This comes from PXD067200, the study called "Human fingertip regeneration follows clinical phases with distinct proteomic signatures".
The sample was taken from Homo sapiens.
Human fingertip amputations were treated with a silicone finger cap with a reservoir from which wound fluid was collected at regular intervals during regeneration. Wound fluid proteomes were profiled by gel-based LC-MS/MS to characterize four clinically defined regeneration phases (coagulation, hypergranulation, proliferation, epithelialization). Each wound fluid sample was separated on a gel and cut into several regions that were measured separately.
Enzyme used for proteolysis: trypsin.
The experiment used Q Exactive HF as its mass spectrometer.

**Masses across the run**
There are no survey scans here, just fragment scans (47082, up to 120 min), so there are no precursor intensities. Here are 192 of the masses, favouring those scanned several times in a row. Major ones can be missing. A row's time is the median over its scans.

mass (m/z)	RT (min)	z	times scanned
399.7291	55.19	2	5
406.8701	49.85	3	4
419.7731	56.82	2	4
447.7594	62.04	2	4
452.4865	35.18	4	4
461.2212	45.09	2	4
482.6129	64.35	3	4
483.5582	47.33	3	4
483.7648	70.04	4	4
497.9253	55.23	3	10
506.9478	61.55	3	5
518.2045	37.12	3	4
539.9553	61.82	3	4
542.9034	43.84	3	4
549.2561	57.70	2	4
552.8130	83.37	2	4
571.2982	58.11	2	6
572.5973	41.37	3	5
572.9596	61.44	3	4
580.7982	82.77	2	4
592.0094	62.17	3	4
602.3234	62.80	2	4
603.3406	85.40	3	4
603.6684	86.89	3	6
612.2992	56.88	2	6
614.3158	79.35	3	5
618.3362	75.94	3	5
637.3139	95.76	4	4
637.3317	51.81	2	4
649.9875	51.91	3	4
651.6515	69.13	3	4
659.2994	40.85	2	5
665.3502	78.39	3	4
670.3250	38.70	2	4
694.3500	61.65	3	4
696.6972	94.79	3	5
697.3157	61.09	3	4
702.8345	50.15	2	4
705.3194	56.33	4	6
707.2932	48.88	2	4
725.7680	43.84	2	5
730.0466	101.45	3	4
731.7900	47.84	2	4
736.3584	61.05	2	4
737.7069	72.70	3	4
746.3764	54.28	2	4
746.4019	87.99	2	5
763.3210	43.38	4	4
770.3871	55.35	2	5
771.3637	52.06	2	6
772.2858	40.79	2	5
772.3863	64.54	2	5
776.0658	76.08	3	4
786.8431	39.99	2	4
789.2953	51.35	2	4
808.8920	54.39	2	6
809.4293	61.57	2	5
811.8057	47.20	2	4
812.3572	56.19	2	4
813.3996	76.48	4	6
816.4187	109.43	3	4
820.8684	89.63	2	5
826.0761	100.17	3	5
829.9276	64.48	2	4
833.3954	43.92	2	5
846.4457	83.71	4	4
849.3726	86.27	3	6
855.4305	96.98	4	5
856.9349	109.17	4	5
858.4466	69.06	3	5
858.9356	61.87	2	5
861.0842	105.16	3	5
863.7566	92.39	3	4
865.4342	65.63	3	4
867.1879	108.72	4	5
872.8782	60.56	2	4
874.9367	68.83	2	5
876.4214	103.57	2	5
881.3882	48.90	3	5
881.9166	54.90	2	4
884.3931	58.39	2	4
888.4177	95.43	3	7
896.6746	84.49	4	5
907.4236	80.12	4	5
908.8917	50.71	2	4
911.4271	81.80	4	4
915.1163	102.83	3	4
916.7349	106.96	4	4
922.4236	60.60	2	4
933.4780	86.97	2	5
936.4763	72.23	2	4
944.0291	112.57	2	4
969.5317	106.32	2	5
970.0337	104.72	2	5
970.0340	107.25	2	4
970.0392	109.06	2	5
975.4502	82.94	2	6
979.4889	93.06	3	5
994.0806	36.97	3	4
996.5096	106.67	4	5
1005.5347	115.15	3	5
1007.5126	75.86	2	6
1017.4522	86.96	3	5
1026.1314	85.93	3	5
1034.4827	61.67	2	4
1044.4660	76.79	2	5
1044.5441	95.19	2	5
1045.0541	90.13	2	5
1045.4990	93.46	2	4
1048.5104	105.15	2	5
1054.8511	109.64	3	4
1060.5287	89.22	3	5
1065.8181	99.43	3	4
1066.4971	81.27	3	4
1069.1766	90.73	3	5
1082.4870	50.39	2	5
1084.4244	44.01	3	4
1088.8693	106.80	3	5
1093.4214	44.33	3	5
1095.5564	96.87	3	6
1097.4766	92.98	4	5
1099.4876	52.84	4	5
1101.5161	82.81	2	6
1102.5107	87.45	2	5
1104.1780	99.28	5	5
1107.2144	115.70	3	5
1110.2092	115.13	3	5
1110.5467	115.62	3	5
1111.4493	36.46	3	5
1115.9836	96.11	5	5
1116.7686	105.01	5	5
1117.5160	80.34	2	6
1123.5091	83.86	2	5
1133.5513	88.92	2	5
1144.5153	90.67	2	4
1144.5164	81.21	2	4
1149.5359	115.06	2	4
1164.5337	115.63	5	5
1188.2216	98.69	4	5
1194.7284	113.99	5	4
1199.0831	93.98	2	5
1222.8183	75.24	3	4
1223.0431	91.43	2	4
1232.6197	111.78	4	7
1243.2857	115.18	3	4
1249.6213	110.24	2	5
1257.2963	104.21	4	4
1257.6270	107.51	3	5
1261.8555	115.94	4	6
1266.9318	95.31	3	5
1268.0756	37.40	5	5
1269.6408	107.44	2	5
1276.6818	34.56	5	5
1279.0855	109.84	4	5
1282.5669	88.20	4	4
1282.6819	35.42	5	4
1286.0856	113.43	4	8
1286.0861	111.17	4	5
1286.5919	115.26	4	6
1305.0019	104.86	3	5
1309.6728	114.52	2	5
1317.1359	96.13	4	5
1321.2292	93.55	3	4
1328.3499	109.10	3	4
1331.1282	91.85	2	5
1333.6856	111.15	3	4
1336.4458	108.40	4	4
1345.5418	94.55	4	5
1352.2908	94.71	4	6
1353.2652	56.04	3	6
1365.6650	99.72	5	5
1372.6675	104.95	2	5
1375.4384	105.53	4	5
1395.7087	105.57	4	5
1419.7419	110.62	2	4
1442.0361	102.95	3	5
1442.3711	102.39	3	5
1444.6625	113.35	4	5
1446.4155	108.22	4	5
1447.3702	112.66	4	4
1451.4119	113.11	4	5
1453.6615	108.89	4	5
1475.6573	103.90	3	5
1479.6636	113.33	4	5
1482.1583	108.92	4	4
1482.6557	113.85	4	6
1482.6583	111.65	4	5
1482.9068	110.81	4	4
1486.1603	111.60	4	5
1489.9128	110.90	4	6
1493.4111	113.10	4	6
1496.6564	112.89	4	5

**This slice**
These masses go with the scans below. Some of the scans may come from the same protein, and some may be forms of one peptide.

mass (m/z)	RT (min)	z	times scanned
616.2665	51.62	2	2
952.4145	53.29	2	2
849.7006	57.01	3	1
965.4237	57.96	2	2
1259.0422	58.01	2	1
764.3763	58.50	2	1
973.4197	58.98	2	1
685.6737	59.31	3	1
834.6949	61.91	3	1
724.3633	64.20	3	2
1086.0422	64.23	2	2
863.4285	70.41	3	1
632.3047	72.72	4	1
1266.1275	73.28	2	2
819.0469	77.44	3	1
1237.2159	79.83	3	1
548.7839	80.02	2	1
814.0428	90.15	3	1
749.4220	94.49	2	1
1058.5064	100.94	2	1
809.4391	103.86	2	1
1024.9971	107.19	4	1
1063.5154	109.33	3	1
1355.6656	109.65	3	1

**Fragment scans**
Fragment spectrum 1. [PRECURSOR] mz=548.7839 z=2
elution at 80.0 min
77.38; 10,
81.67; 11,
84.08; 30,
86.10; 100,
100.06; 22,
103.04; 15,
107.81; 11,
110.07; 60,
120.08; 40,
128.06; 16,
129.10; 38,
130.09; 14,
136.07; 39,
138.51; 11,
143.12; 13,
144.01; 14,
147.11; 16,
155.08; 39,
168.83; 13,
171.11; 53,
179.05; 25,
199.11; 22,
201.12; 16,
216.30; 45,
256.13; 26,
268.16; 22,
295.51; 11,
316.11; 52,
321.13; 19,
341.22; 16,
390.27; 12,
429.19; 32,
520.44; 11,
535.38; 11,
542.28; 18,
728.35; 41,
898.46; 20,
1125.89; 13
Best candidate: TPGIWLLHC[Carbamidomethyl]
Match confidence: 99%
Peak identities: y1 179.05 | y2 316.11 | y3 429.19 | y4 542.28 | y5 728.35 | y7 898.46 | b2 199.11 | b3 256.13 | a2 171.11 | int(PG) 155.08 | int(PGI) 268.16 | L/I immonium 86.10 | H immonium 110.07

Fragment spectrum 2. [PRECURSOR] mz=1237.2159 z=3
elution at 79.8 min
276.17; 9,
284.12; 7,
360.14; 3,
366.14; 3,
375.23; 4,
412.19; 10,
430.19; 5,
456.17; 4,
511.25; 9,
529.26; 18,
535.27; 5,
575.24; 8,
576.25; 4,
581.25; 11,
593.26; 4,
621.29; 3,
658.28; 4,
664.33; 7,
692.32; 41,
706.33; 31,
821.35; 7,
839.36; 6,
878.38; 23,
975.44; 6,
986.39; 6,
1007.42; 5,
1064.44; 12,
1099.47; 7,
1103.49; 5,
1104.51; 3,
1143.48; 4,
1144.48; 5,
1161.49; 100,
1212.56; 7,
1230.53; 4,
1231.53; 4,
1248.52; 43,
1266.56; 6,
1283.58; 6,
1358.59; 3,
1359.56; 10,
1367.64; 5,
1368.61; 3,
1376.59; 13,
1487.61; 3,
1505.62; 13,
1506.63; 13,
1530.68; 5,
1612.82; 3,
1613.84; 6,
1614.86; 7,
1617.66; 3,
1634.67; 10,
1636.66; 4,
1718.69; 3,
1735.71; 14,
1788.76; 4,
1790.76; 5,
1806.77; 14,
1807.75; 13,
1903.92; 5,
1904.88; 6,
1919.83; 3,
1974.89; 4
Best candidate: ADDKVYPGEQYTYM[Oxidation]LLATEEQSPGEGDGNC[Carbamidomethyl]VTR
Match confidence: 99%
Peak identities: y2 276.17 | y3 375.23 | y4 535.27 | y6 706.33 | y7 821.35 | y8 878.38 | y9 1007.42 | y10 1064.44 | y11 1161.49 | y11++ 581.25 | y12 1248.52 | y13 1376.59 | y14 1505.62 | y15 1634.67 | y16 1735.71 | y17 1806.77 | y18 1919.83 | b4 430.19 | b5 529.26 | b6 692.32 | b9 975.44 | b10 1103.49 | b11 1266.56 | b12 1367.64 | b13 1530.68 | b14++ 839.36 | b15 1790.76 | b16 1903.92 | b17 1974.89 | y11-H2O 1143.48 | y11-NH3 1144.48 | y12-H2O 1230.53 | y13-H2O 1358.59 | y13-NH3 1359.56 | y14-H2O 1487.61 | y15-NH3 1617.66 | y16-NH3 1718.69 | y17-H2O 1788.76 | b4-H2O 412.19 | b5-H2O 511.25 | a6 664.33 | prec-NH3+++ 1231.53 | int(PGE) 284.12 | int(TEE) 360.14 | int(PGEGD) 456.17 | int(PGEQY) 575.24 | y14 M+1 1506.63

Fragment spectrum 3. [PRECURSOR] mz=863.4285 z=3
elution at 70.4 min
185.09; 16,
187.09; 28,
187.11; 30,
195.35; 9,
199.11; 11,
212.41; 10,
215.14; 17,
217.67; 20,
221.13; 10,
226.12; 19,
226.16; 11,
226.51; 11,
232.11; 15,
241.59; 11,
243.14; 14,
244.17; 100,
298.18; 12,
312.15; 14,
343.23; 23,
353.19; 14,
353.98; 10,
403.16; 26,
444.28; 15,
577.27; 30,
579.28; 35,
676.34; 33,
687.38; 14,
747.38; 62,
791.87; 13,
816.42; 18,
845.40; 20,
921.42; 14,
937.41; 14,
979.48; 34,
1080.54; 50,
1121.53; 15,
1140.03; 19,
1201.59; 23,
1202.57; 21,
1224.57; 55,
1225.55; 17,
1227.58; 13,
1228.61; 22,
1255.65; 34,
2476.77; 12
Best candidate: not identified

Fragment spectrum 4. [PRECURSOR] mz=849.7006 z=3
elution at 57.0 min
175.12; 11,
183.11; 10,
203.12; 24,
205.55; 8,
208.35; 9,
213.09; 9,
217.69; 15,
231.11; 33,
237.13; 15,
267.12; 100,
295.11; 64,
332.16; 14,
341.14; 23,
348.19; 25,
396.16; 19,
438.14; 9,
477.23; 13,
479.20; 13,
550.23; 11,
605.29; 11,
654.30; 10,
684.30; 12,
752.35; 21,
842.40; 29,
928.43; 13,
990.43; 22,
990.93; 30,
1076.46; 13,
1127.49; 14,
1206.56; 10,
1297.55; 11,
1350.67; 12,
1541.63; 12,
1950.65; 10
Best candidate: M[Oxidation]FTTAPDQVDK[Carbamidomethyl]EDEDFQESNK
Match confidence: 10%
Runners-up: M[Oxidation]FTTAPDQVD[Carbamidomethyl]KEDEDFQESNK - 5%; M[Oxidation]FTTAPD[Carbamidomethyl]QVDKEDEDFQESNK - 5%; M[Oxidation]FTTAPDQVDKEDED[Carbamidomethyl]FQESNK - 5%
These differ only in where the modification sits.
Peak identities (top candidate): y3 348.19 | y4 477.23 | y5 605.29 | y6 752.35 | y16++ 990.43 | y18++ 1076.46 | b2 295.11 | b3 396.16 | b11++ 654.30 | b2-CH4SO 231.11 | b3-CH4SO 332.16 | b4-H2O 479.20 | b5-H2O 550.23 | a2 267.12 | int(PD) 213.09 | int(PDQ) 341.14 | y16++ M+1 990.93

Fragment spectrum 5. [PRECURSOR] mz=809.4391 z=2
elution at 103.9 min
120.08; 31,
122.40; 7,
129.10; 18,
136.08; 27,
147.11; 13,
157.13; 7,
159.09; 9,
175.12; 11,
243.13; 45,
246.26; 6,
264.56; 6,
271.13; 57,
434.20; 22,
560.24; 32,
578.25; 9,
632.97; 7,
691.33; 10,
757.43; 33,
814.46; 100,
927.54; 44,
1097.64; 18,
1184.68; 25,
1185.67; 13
Best candidate: [Acetyl]-DLYSGLIGPLIVC[Carbamidomethyl]R
Match confidence: 85%
Peak identities: y1 175.12 | y6 757.43 | y7 814.46 | y8 927.54 | y10 1097.64 | y11 1184.68 | b2 271.13 | b3 434.20 | b5 578.25 | b6 691.33 | b5-H2O 560.24 | a2 243.13 | Y immonium 136.08

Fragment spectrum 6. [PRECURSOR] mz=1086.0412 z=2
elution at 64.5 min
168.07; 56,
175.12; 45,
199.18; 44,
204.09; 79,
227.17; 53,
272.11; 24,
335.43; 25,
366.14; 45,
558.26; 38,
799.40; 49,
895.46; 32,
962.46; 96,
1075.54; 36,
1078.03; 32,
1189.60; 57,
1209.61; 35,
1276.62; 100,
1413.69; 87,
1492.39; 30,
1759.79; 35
Best candidate: LISVDTEHSNIYLQNGPDR
Match confidence: 99%
Peak identities: y1 175.12 | y5 558.26 | y7 799.40 | y8 962.46 | y9 1075.54 | y10 1189.60 | y11 1276.62 | y12 1413.69 | b2 227.17 | b8 895.46 | b11 1209.61 | a2 199.18

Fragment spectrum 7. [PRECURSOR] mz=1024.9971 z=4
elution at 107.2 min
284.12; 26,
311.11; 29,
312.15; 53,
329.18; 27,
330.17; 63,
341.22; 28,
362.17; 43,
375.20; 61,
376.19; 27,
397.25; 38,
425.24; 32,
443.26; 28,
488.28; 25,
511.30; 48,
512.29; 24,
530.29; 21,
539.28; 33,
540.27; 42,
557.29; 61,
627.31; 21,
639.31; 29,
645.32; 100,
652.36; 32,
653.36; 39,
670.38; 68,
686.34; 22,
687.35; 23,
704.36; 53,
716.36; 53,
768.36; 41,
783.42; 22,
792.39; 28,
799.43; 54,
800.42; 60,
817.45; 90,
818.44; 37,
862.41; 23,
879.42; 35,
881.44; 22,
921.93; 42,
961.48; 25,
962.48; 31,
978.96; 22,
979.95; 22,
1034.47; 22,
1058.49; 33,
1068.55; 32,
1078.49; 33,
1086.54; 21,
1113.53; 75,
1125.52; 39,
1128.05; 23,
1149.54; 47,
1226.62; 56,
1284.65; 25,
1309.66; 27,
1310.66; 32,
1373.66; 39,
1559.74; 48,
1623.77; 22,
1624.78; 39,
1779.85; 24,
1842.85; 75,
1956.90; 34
Best candidate: IDTINLFPATLFDAYM[Oxidation]VAQNPGEWM[Oxidation]LSC[Carbamidomethyl]QNLNHLK
Match confidence: 90%
Peak identities: y3 397.25 | y4 511.30 | y9 1113.53 | y10 1226.62 | y11 1373.66 | y11++ 687.35 | y12 1559.74 | y15 1842.85 | y15++ 921.93 | y16 1956.90 | y16++ 978.96 | y18++ 1078.49 | y19++ 1128.05 | y22+++ 879.42 | b3 330.17 | b5 557.29 | b6 670.38 | b7 817.45 | y11-CH4SO 1309.66 | y13-CH4SO 1624.78 | y17-NH3++ 1034.47 | b3-H2O 312.15 | b4-H2O 425.24 | b5-H2O 539.28 | b5-NH3 540.27 | b6-H2O 652.36 | b6-NH3 653.36 | b7-H2O 799.43 | b7-NH3 800.42 | b10-H2O 1068.55 | int(PGE) 284.12 | int(YM[Oxidation]) 311.11 | int(TIN) 329.18 | int(INL) 341.22 | int(NLF) 375.20 | int(LFD) 376.19 | int(PATLF) 530.29 | int(PATLFD) 645.32 | y11-CH4SO M+1 1310.66

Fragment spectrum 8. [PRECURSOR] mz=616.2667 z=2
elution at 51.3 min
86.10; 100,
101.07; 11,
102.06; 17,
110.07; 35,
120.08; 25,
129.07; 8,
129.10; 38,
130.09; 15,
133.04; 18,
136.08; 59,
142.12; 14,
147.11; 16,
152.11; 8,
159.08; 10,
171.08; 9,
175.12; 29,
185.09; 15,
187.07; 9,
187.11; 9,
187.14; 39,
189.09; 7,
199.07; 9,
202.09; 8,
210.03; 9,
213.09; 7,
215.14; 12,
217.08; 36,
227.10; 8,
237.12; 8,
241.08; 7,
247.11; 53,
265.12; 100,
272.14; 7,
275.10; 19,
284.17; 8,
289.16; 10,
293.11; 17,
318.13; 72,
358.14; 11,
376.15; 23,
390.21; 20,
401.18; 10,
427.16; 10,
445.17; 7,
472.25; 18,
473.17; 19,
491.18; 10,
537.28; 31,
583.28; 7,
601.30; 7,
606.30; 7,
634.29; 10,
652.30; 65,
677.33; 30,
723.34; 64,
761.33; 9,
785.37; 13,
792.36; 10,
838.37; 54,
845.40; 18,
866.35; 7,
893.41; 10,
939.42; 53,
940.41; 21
Best candidate: EYTDAS[Formyl]FTNR
Match confidence: 90%
Peak identities: y1 175.12 | y2 289.16 | y3 390.21 | y4 537.28 | y5 652.30 | y6 723.34 | y7 838.37 | y8 939.42 | b2 293.11 | y2-NH3 272.14 | y5-H2O 634.29 | b2-H2O 275.10 | b3-H2O 376.15 | b4-H2O 491.18 | a1 102.06 | a2 265.12 | int(DA-CO) 159.08 | int(DA) 187.07 | int(TD-CO) 189.09 | int(TD-H2O) 199.07 | int(TD) 217.08 | F immonium 120.08 | Y immonium 136.08

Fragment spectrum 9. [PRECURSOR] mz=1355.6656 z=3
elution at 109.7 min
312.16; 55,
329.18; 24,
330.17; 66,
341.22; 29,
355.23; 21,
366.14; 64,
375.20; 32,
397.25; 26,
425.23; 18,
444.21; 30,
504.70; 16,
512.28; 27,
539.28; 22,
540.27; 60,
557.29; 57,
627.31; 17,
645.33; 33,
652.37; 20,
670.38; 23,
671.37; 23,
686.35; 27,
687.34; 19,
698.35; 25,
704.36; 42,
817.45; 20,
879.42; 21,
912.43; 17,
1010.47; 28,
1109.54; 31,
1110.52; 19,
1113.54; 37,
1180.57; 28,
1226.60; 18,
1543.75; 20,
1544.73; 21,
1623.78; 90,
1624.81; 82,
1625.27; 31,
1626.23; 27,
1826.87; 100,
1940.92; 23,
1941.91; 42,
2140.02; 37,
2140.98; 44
Relative to scan 7, this peptide measures about 31.98 Da lighter. Shared peaks include scan 7's b3, b5, b6, b7, y3 and y9.
Best candidate: IDTINLFPATLFDAYMVAQNPGEWMLSC[Carbamidomethyl]QNLNHLK
Match confidence: 90%
Peak identities: y3 397.25 | y9 1113.54 | y12 1543.75 | y16 1940.92 | y18 2140.02 | b3 330.17 | b5 557.29 | b6 670.38 | b7 817.45 | b16 1826.87 | b3-H2O 312.16 | b4-H2O 425.23 | b5-H2O 539.28 | b5-NH3 540.27 | b6-H2O 652.37 | int(TIN) 329.18 | int(INL) 341.22 | int(NLF) 375.20 | int(DTIN) 444.21 | int(PATLFD) 645.33

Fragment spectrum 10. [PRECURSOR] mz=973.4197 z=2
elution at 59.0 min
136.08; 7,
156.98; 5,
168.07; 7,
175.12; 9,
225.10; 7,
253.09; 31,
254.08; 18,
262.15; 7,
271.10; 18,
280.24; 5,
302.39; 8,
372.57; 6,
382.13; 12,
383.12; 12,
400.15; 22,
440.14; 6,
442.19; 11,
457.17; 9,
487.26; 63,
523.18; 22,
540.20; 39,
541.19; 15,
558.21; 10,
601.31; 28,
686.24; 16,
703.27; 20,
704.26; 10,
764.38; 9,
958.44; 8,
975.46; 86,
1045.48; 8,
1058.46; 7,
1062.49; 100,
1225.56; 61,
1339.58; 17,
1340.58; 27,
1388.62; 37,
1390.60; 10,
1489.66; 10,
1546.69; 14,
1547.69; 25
Best candidate: [Acetyl]-NNEGTYYSPNYNPQSR
Match confidence: 65%
Peak identities: y1 175.12 | y2 262.15 | y4 487.26 | y5 601.31 | y6 764.38 | y8 975.46 | y9 1062.49 | y10 1225.56 | y11 1388.62 | y12 1489.66 | y13 1546.69 | b2 271.10 | b3 400.15 | b4 457.17 | y8-NH3 958.44 | b2-H2O 253.09 | b2-NH3 254.08 | b3-H2O 382.13 | b3-NH3 383.12 | b4-NH3 440.14 | b5-H2O 540.20 | b5-NH3 541.19 | b6-H2O 703.27 | b6-NH3 704.26 | Y immonium 136.08 | y13 M+1 1547.69

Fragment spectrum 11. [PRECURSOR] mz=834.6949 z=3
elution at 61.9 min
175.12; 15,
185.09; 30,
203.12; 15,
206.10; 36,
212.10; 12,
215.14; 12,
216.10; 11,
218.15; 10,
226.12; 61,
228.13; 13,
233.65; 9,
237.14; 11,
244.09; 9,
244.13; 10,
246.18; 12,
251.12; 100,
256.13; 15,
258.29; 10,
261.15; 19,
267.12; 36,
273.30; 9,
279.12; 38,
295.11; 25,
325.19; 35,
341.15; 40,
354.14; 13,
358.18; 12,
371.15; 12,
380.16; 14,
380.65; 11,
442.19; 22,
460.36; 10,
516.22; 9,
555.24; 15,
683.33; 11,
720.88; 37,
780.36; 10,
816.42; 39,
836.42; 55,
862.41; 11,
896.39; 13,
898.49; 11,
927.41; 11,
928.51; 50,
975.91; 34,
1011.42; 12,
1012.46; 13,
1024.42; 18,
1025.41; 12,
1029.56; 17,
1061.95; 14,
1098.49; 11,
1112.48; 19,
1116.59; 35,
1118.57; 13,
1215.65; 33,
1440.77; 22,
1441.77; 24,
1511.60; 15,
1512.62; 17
Best candidate: MFTTAPDQVDKEDEDFQES[Formyl]NK
Match confidence: 35%
Peak identities: y2 261.15 | y6 780.36 | y8 1024.42 | y12 1511.60 | y16++ 975.91 | y17++ 1011.42 | y18++ 1061.95 | y19++ 1112.48 | b2 279.12 | b3 380.16 | y2-NH3 244.13 | y3-H2O 358.18 | a2 251.12 | int(PDQ) 341.15 | int(PDQVD) 555.24 | int(PDQVDK) 683.33

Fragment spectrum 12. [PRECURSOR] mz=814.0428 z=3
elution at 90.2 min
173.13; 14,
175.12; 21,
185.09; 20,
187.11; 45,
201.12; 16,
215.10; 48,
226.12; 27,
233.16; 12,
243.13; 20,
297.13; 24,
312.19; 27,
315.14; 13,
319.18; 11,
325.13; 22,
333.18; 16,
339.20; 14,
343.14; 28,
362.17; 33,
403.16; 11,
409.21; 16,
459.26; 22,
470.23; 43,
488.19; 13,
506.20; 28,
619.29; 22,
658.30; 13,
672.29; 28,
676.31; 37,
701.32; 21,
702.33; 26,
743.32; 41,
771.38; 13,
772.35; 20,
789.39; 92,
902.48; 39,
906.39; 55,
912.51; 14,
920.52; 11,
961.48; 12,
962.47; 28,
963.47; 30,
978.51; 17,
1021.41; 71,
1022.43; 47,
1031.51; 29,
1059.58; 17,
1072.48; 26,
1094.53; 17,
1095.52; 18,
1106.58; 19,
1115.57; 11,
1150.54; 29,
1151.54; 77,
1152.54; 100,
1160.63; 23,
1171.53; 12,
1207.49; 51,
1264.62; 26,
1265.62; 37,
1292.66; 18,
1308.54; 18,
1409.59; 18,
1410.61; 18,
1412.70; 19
Best candidate: [Acetyl]-HYYIGIIETTWDYASDHGEK
Match confidence: 85%
Peak identities: y3 333.18 | y4 470.23 | y6 672.29 | y7 743.32 | y8 906.39 | y9 1021.41 | y10 1207.49 | y11 1308.54 | y12 1409.59 | b2 343.14 | b3 506.20 | b4 619.29 | b5 676.31 | b6 789.39 | b7 902.48 | b8 1031.51 | b2-H2O 325.13 | b3-H2O 488.19 | b5-H2O 658.30 | b6-H2O 771.38 | a2 315.14 | int(TWD) 403.16

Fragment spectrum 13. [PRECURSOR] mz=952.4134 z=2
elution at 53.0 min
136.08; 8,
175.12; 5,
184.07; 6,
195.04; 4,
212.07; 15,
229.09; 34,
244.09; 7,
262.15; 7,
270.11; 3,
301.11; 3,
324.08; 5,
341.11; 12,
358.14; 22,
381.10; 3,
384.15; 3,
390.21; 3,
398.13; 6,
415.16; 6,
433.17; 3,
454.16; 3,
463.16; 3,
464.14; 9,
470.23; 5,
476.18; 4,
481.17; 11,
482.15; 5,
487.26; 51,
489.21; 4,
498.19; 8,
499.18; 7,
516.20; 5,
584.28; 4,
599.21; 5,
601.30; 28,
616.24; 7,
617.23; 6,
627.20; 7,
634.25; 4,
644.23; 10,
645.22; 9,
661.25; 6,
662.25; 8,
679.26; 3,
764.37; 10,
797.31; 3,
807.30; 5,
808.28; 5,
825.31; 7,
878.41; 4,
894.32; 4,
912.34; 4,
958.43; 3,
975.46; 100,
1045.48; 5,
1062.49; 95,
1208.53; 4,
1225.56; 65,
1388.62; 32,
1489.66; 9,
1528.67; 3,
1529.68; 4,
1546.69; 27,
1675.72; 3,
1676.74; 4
Best candidate: NNEGTYYSPNYNPQSR
Match confidence: 99%
Peak identities: y1 175.12 | y2 262.15 | y3 390.21 | y4 487.26 | y5 601.30 | y6 764.37 | y7 878.41 | y8 975.46 | y9 1062.49 | y10 1225.56 | y11 1388.62 | y12 1489.66 | y13 1546.69 | y14 1675.72 | b2 229.09 | b3 358.14 | b4 415.16 | b5 516.20 | b6 679.26 | y4-NH3 470.23 | y5-NH3 584.28 | y8-NH3 958.43 | y10-NH3 1208.53 | y13-H2O 1528.67 | b2-NH3 212.07 | b3-NH3 341.11 | b4-NH3 398.13 | b5-H2O 498.19 | b5-NH3 499.18 | b6-H2O 661.25 | b6-NH3 662.25 | b7-NH3 825.31 | b8-NH3 912.34 | int(NE) 244.09 | int(NEG) 301.11 | int(PNYN) 489.21 | Y immonium 136.08 | y14 M+1 1676.74

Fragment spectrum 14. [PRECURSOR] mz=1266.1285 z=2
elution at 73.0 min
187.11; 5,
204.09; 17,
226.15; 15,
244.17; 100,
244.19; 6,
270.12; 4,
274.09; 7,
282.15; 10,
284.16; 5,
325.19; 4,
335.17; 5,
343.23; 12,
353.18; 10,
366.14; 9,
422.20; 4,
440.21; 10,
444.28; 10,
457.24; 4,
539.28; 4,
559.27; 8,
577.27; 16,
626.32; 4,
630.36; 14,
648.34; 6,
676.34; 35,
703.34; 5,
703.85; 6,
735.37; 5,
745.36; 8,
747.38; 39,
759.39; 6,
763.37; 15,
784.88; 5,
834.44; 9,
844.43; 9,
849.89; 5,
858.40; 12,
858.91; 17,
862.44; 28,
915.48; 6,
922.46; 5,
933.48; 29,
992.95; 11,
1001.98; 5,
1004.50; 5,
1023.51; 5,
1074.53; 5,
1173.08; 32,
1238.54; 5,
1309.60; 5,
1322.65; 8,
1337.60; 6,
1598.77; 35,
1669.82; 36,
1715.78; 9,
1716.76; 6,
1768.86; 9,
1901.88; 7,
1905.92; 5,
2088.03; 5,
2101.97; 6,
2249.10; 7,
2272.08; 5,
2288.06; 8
Best candidate: SVPPSASHVAPTETFTYEWTVPK
Match confidence: 99%
Peak identities: y2 244.17 | y3 343.23 | y4 444.28 | y5 630.36 | y6 759.39 | y7 922.46 | y8 1023.51 | y13 1598.77 | y14 1669.82 | y15 1768.86 | y16 1905.92 | y21++ 1173.08 | b2 187.11 | b3 284.16 | b6 539.28 | b7 626.32 | b8 763.37 | b9 862.44 | b10 933.48 | b18 1901.88 | b21 2288.06 | y2-H2O 226.15 | b8-H2O 745.36 | b9-H2O 844.43 | b10-H2O 915.48 | a8 735.37 | a9 834.44 | int(PPS) 282.15 | int(PPSA) 353.18 | int(PPSAS) 440.21 | int(PPSASH) 577.27

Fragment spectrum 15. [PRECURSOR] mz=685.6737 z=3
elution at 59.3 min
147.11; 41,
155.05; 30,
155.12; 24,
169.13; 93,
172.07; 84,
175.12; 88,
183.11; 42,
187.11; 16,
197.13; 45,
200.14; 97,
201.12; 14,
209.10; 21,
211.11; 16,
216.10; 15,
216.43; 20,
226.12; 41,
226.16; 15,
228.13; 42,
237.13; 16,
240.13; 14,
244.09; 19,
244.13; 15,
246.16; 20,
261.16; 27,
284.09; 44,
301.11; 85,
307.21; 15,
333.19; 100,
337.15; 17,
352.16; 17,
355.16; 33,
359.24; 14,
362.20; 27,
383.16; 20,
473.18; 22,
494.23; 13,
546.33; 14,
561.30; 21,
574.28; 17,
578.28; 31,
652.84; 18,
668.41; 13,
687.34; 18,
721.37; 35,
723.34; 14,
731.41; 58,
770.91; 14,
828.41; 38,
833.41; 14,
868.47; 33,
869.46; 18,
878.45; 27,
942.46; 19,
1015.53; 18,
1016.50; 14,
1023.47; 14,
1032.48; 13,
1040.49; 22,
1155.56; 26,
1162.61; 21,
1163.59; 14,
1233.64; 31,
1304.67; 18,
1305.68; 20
Best candidate: GNEVDVHAAFFHGQALTNK
Match confidence: 99%
Peak identities: y1 147.11 | y2 261.16 | y3 362.20 | y5 546.33 | y7 731.41 | y8 868.47 | y9 1015.53 | y10 1162.61 | y11 1233.64 | y12 1304.67 | y12++ 652.84 | y13++ 721.37 | y14++ 770.91 | y15++ 828.41 | b2 172.07 | b3 301.11 | b10 1040.49 | y2-NH3 244.13 | b2-NH3 155.05 | b3-NH3 284.09 | b4-NH3 383.16 | int(DVH) 352.16 | y12 M+1 1305.68

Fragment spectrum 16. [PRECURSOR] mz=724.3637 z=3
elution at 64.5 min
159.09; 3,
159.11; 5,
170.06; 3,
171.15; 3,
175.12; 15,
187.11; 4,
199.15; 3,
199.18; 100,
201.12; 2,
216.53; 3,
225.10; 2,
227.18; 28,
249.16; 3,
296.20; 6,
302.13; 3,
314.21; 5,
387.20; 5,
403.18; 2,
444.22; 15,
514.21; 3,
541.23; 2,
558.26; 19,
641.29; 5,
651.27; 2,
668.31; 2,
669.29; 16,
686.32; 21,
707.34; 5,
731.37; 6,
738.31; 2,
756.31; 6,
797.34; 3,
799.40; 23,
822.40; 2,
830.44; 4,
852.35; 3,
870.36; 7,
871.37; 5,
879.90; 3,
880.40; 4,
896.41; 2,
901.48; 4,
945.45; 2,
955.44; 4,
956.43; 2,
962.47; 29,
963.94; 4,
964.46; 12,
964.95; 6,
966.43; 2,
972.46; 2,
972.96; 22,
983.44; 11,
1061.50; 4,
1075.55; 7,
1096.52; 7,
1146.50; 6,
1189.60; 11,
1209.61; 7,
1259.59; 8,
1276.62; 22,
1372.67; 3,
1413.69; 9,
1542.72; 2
The same neutral mass as scan 6, in a different charge state and at about the same time. Shared peaks include that scan's y1, y5, y7, y8, y9, y10, y11 and y12.
Best candidate: LISVDTEHSNIYLQNGPDR
Match confidence: 99%
Peak identities: y1 175.12 | y3 387.20 | y4 444.22 | y5 558.26 | y6 686.32 | y7 799.40 | y8 962.47 | y9 1075.55 | y10 1189.60 | y11 1276.62 | y12 1413.69 | y12++ 707.34 | y13 1542.72 | y14++ 822.40 | y15++ 879.90 | y17++ 972.96 | b2 227.18 | b3 314.21 | b10 1096.52 | b11 1209.61 | b12 1372.67 | y5-NH3 541.23 | y6-H2O 668.31 | y6-NH3 669.29 | y8-NH3 945.45 | y11-NH3 1259.59 | y17-H2O++ 963.94 | b3-H2O 296.20 | a2 199.18 | int(SV-CO) 159.11 | int(SV) 187.11 | int(IS) 201.12 | int(HS) 225.10 | int(SVD) 302.13 | int(SVDT) 403.18 | y15++ M+1 880.40

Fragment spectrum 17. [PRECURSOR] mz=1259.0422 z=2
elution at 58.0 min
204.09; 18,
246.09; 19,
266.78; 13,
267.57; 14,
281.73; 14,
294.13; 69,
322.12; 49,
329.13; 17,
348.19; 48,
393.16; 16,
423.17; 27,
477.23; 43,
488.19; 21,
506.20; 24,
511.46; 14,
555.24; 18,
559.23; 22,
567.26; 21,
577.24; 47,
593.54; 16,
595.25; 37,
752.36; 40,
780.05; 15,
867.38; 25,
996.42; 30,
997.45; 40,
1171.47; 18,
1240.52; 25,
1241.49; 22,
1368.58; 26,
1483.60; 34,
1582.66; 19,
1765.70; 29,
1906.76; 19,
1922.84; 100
Best candidate: [Carbamyl]-MFTTAPDQVDKEDEDFQESNK
Match confidence: 85%
Peak identities: y3 348.19 | y4 477.23 | y6 752.36 | y7 867.38 | y8 996.42 | y11 1368.58 | y12 1483.60 | y13 1582.66 | y16 1922.84 | y17++ 997.45 | b2 322.12 | b3 423.17 | b5 595.25 | b15 1765.70 | b4-H2O 506.20 | b5-H2O 577.24 | a2 294.13 | a5 567.26 | int(PDQVD) 555.24

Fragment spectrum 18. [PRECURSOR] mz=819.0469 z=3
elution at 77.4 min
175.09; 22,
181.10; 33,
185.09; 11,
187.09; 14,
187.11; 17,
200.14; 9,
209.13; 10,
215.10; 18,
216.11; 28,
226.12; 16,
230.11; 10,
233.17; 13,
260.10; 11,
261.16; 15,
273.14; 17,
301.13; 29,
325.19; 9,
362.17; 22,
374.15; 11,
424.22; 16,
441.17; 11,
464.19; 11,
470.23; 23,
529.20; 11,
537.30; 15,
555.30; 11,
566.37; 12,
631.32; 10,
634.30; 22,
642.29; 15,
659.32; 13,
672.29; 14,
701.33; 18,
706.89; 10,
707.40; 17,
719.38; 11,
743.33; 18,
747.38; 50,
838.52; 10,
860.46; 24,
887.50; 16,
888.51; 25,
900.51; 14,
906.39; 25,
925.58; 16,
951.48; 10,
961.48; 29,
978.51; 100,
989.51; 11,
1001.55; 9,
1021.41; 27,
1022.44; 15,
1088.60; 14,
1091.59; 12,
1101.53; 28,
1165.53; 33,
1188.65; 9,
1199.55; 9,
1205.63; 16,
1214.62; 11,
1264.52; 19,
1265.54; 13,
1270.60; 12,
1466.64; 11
Relative to scan 12, this peptide measures about 15.01 Da heavier. Recurring here: that scan's y4, y6, y7 and y8. Shifted by that mass: that scan's b4 to 634.30 (b5 here).
Best candidate: HYYIGIIETTWD[Carbamidomethyl]YASDHGEK
Match confidence: 55%
Peak identities: y4 470.23 | y6 672.29 | y7 743.33 | y8 906.39 | y10 1264.52 | b2 301.13 | b3 464.19 | b5 634.30 | b6 747.38 | b7 860.46 | b8 989.51 | a2 273.14

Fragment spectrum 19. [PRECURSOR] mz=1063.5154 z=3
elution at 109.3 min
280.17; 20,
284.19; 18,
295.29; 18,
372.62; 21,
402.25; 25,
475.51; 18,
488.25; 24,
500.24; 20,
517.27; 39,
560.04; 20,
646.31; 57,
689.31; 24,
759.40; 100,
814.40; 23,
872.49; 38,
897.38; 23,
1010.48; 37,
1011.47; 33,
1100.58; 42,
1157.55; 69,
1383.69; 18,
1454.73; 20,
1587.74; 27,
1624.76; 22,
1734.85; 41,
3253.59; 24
Best candidate: DVDKEFYLFPTVFDENES[Formyl]LLLEDNIR
Match confidence: 40%
Peak identities: y3 402.25 | y4 517.27 | y5 646.31 | y6 759.40 | y7 872.49 | y9 1100.58 | y13 1587.74 | y14 1734.85 | b8 1010.48 | b9 1157.55 | b12 1454.73

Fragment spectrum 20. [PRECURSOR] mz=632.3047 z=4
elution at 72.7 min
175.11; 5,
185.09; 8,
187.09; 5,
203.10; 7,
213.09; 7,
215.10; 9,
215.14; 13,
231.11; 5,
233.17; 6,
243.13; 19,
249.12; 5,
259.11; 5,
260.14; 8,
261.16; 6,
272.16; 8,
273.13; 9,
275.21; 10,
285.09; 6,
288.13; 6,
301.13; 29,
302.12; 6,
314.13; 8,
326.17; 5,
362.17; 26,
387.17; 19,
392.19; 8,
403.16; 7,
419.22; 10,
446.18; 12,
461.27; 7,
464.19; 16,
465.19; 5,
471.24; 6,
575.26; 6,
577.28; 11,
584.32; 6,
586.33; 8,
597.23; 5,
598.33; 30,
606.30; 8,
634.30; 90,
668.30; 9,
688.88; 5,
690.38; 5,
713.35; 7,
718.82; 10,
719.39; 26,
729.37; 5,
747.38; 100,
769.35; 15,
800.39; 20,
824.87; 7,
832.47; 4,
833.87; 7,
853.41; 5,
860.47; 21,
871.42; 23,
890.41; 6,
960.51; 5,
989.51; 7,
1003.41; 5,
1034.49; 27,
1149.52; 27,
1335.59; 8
Best candidate: HYYIGIIETTWDYASDHGEKK
Match confidence: 99%
Peak identities: y2 275.21 | y4 461.27 | y5 598.33 | y6 713.35 | y7 800.39 | y8 871.42 | y9 1034.49 | y10 1149.52 | y10++ 575.26 | y11 1335.59 | y11++ 668.30 | y12++ 718.82 | y13++ 769.35 | y14++ 833.87 | y15++ 890.41 | b2 301.13 | b3 464.19 | b4 577.28 | b5 634.30 | b6 747.38 | b7 860.47 | b8 989.51 | y8-H2O 853.41 | y14-H2O++ 824.87 | b3-H2O 446.18 | b6-H2O 729.37 | a2 273.13 | a5 606.30 | a6 719.39 | a7 832.47 | int(TT-CO) 175.11 | int(TT-H2O) 185.09 | int(TT) 203.10 | int(IE-CO) 215.14 | int(IE) 243.13 | int(TW-CO) 260.14 | int(TW) 288.13 | int(WD) 302.12 | int(TWD) 403.16

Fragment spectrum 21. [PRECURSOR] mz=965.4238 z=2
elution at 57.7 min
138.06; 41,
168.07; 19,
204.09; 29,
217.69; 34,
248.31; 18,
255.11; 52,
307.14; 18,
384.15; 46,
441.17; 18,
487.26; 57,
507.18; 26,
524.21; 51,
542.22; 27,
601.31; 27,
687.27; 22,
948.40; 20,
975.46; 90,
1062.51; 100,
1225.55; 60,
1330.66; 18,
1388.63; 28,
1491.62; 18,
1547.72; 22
Compared with scan 13, the neutral mass is about 26.02 Da heavier. The peaks in common include that scan's y4, y5, y8, y9, y10 and y11. Moved by the same mass: that scan's b2 to 255.11, b3 to 384.15, b4 to 441.17, b5 to 542.22.
Best candidate: [Delta:H(2)C(2)]-NNEGTYYSPNYNPQSR
Match confidence: 90%
Peak identities: y4 487.26 | y5 601.31 | y8 975.46 | y9 1062.51 | y10 1225.55 | y11 1388.63 | b2 255.11 | b3 384.15 | b4 441.17 | b5 542.22 | b5-H2O 524.21 | b6-H2O 687.27

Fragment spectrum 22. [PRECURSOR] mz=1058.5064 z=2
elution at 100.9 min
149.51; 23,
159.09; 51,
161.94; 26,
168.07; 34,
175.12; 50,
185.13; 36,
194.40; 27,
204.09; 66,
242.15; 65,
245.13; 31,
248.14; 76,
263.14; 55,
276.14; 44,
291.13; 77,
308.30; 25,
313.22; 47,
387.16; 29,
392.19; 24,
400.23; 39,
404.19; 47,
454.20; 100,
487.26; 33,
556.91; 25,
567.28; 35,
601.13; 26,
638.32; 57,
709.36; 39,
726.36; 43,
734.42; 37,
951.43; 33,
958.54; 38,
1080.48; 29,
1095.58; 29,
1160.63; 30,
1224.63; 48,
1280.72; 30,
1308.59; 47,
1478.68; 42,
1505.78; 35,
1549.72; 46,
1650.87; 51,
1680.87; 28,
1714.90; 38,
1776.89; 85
Best candidate: [Delta:H(2)C(2)]-TYYIAAVEVEWDYSPQR
Match confidence: 90%
Peak identities: y1 175.12 | y3 400.23 | y4 487.26 | y7 951.43 | y8 1080.48 | y10 1308.59 | y12 1478.68 | y13 1549.72 | b2 291.13 | b3 454.20 | b4 567.28 | b5 638.32 | b6 709.36 | a2 263.14 | int(AAV) 242.15 | W immonium 159.09

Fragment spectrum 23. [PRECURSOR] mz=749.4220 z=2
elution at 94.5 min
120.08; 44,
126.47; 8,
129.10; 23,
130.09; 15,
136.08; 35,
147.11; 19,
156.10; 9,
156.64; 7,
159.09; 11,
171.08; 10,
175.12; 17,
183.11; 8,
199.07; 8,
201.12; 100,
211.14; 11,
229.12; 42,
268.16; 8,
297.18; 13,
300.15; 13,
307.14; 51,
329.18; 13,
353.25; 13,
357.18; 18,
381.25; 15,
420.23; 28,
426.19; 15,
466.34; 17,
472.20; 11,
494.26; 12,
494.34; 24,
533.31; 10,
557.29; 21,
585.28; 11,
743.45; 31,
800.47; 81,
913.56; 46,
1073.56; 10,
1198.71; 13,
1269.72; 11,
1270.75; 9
Best candidate: DIAS[Formyl]GLIGPLIIC[Carbamidomethyl]K
Match confidence: 85%
Peak identities: y1 147.11 | y2 307.14 | y3 420.23 | y4 533.31 | y6 743.45 | y7 800.47 | y8 913.56 | y12 1269.72 | b2 229.12 | b3 300.15 | b5 472.20 | b6 585.28 | y1-H2O 129.10 | y1-NH3 130.09 | a2 201.12 | a6 557.29 | int(PL) 211.14 | int(IGP) 268.16 | int(IAS[Formyl]G) 357.18 | int(LIGP) 381.25

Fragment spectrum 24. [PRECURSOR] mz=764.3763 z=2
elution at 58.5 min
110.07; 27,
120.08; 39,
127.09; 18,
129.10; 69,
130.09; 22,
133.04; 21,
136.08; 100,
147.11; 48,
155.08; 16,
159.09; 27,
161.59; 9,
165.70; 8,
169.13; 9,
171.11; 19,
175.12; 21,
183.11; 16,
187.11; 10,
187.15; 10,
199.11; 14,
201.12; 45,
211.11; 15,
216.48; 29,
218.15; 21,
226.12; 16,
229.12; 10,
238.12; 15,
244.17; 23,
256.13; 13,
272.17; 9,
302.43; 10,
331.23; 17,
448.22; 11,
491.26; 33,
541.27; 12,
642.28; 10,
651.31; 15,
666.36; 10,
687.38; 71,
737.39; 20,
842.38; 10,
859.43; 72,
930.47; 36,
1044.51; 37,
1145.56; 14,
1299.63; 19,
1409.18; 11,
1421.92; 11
Best candidate: EVGPTNAD[Carbamidomethyl]PVC[Carbamidomethyl]LAK
Match confidence: 90%
Peak identities: y1 147.11 | y2 218.15 | y3 331.23 | y4 491.26 | y6 687.38 | y7 859.43 | y8 930.47 | y9 1044.51 | y10 1145.56 | y12 1299.63 | b2 229.12 | y1-H2O 129.10 | y1-NH3 130.09 | b2-H2O 211.11 | b7-H2O 651.31 | a2 201.12 | int(GP-CO) 127.09 | int(GP) 155.08 | int(PT-CO) 171.11 | int(PT) 199.11 | int(GPT-H2O) 238.12 | int(GPT) 256.13 | int(PVC[Carbamidomethyl]LA) 541.27 | C(cam) immonium 133.04

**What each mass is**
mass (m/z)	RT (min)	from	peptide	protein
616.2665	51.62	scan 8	EYTDAS[Formyl]FTNR	CP
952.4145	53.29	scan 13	NNEGTYYSPNYNPQSR	CP
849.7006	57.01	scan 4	M[Oxidation]FTTAPDQVDK[Carbamidomethyl]EDEDFQESNK (only a guess)	CP, if the peptide is right
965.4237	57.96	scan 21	[Delta:H(2)C(2)]-NNEGTYYSPNYNPQSR	CP
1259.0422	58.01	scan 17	[Carbamyl]-MFTTAPDQVDKEDEDFQESNK	CP
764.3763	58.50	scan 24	EVGPTNAD[Carbamidomethyl]PVC[Carbamidomethyl]LAK	CP
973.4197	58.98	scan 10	[Acetyl]-NNEGTYYSPNYNPQSR (uncertain)	CP, if the peptide is right
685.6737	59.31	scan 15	GNEVDVHAAFFHGQALTNK	CP
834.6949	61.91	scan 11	MFTTAPDQVDKEDEDFQES[Formyl]NK (only a guess)	CP, if the peptide is right
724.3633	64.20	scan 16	LISVDTEHSNIYLQNGPDR	CP
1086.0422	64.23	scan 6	LISVDTEHSNIYLQNGPDR	CP
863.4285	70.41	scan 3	no label	-
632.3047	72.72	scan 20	HYYIGIIETTWDYASDHGEKK	CP
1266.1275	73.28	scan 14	SVPPSASHVAPTETFTYEWTVPK	CP
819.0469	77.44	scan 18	HYYIGIIETTWD[Carbamidomethyl]YASDHGEK (uncertain)	CP, if the peptide is right
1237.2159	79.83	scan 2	ADDKVYPGEQYTYM[Oxidation]LLATEEQSPGEGDGNC[Carbamidomethyl]VTR	CP
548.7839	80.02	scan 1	TPGIWLLHC[Carbamidomethyl]	CP
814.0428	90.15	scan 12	[Acetyl]-HYYIGIIETTWDYASDHGEK	CP
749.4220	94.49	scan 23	DIAS[Formyl]GLIGPLIIC[Carbamidomethyl]K	CP
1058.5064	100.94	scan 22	[Delta:H(2)C(2)]-TYYIAAVEVEWDYSPQR	CP
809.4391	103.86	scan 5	[Acetyl]-DLYSGLIGPLIVC[Carbamidomethyl]R	CP
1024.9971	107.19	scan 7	IDTINLFPATLFDAYM[Oxidation]VAQNPGEWM[Oxidation]LSC[Carbamidomethyl]QNLNHLK	CP
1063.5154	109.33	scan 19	DVDKEFYLFPTVFDENES[Formyl]LLLEDNIR (only a guess)	CP, if the peptide is right
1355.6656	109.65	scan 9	IDTINLFPATLFDAYMVAQNPGEWMLSC[Carbamidomethyl]QNLNHLK	CP

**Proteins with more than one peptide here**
- Scans 1, 2, 5, 6, 7, 8, 9, 12, 13, 14, 15, 16, 17, 20, 21, 22, 23 and 24: 15 peptides of Ceruloplasmin (CP, P00450). These scans cover residues 23-62, 145-177, 188-201, 289-307, 311-345, 427-436, 485-537, 599-619, 733-749, 888-901 and 1032-1040 of its 1065 residues. Scans 4, 10, 11, 18 and 19 may belong here too.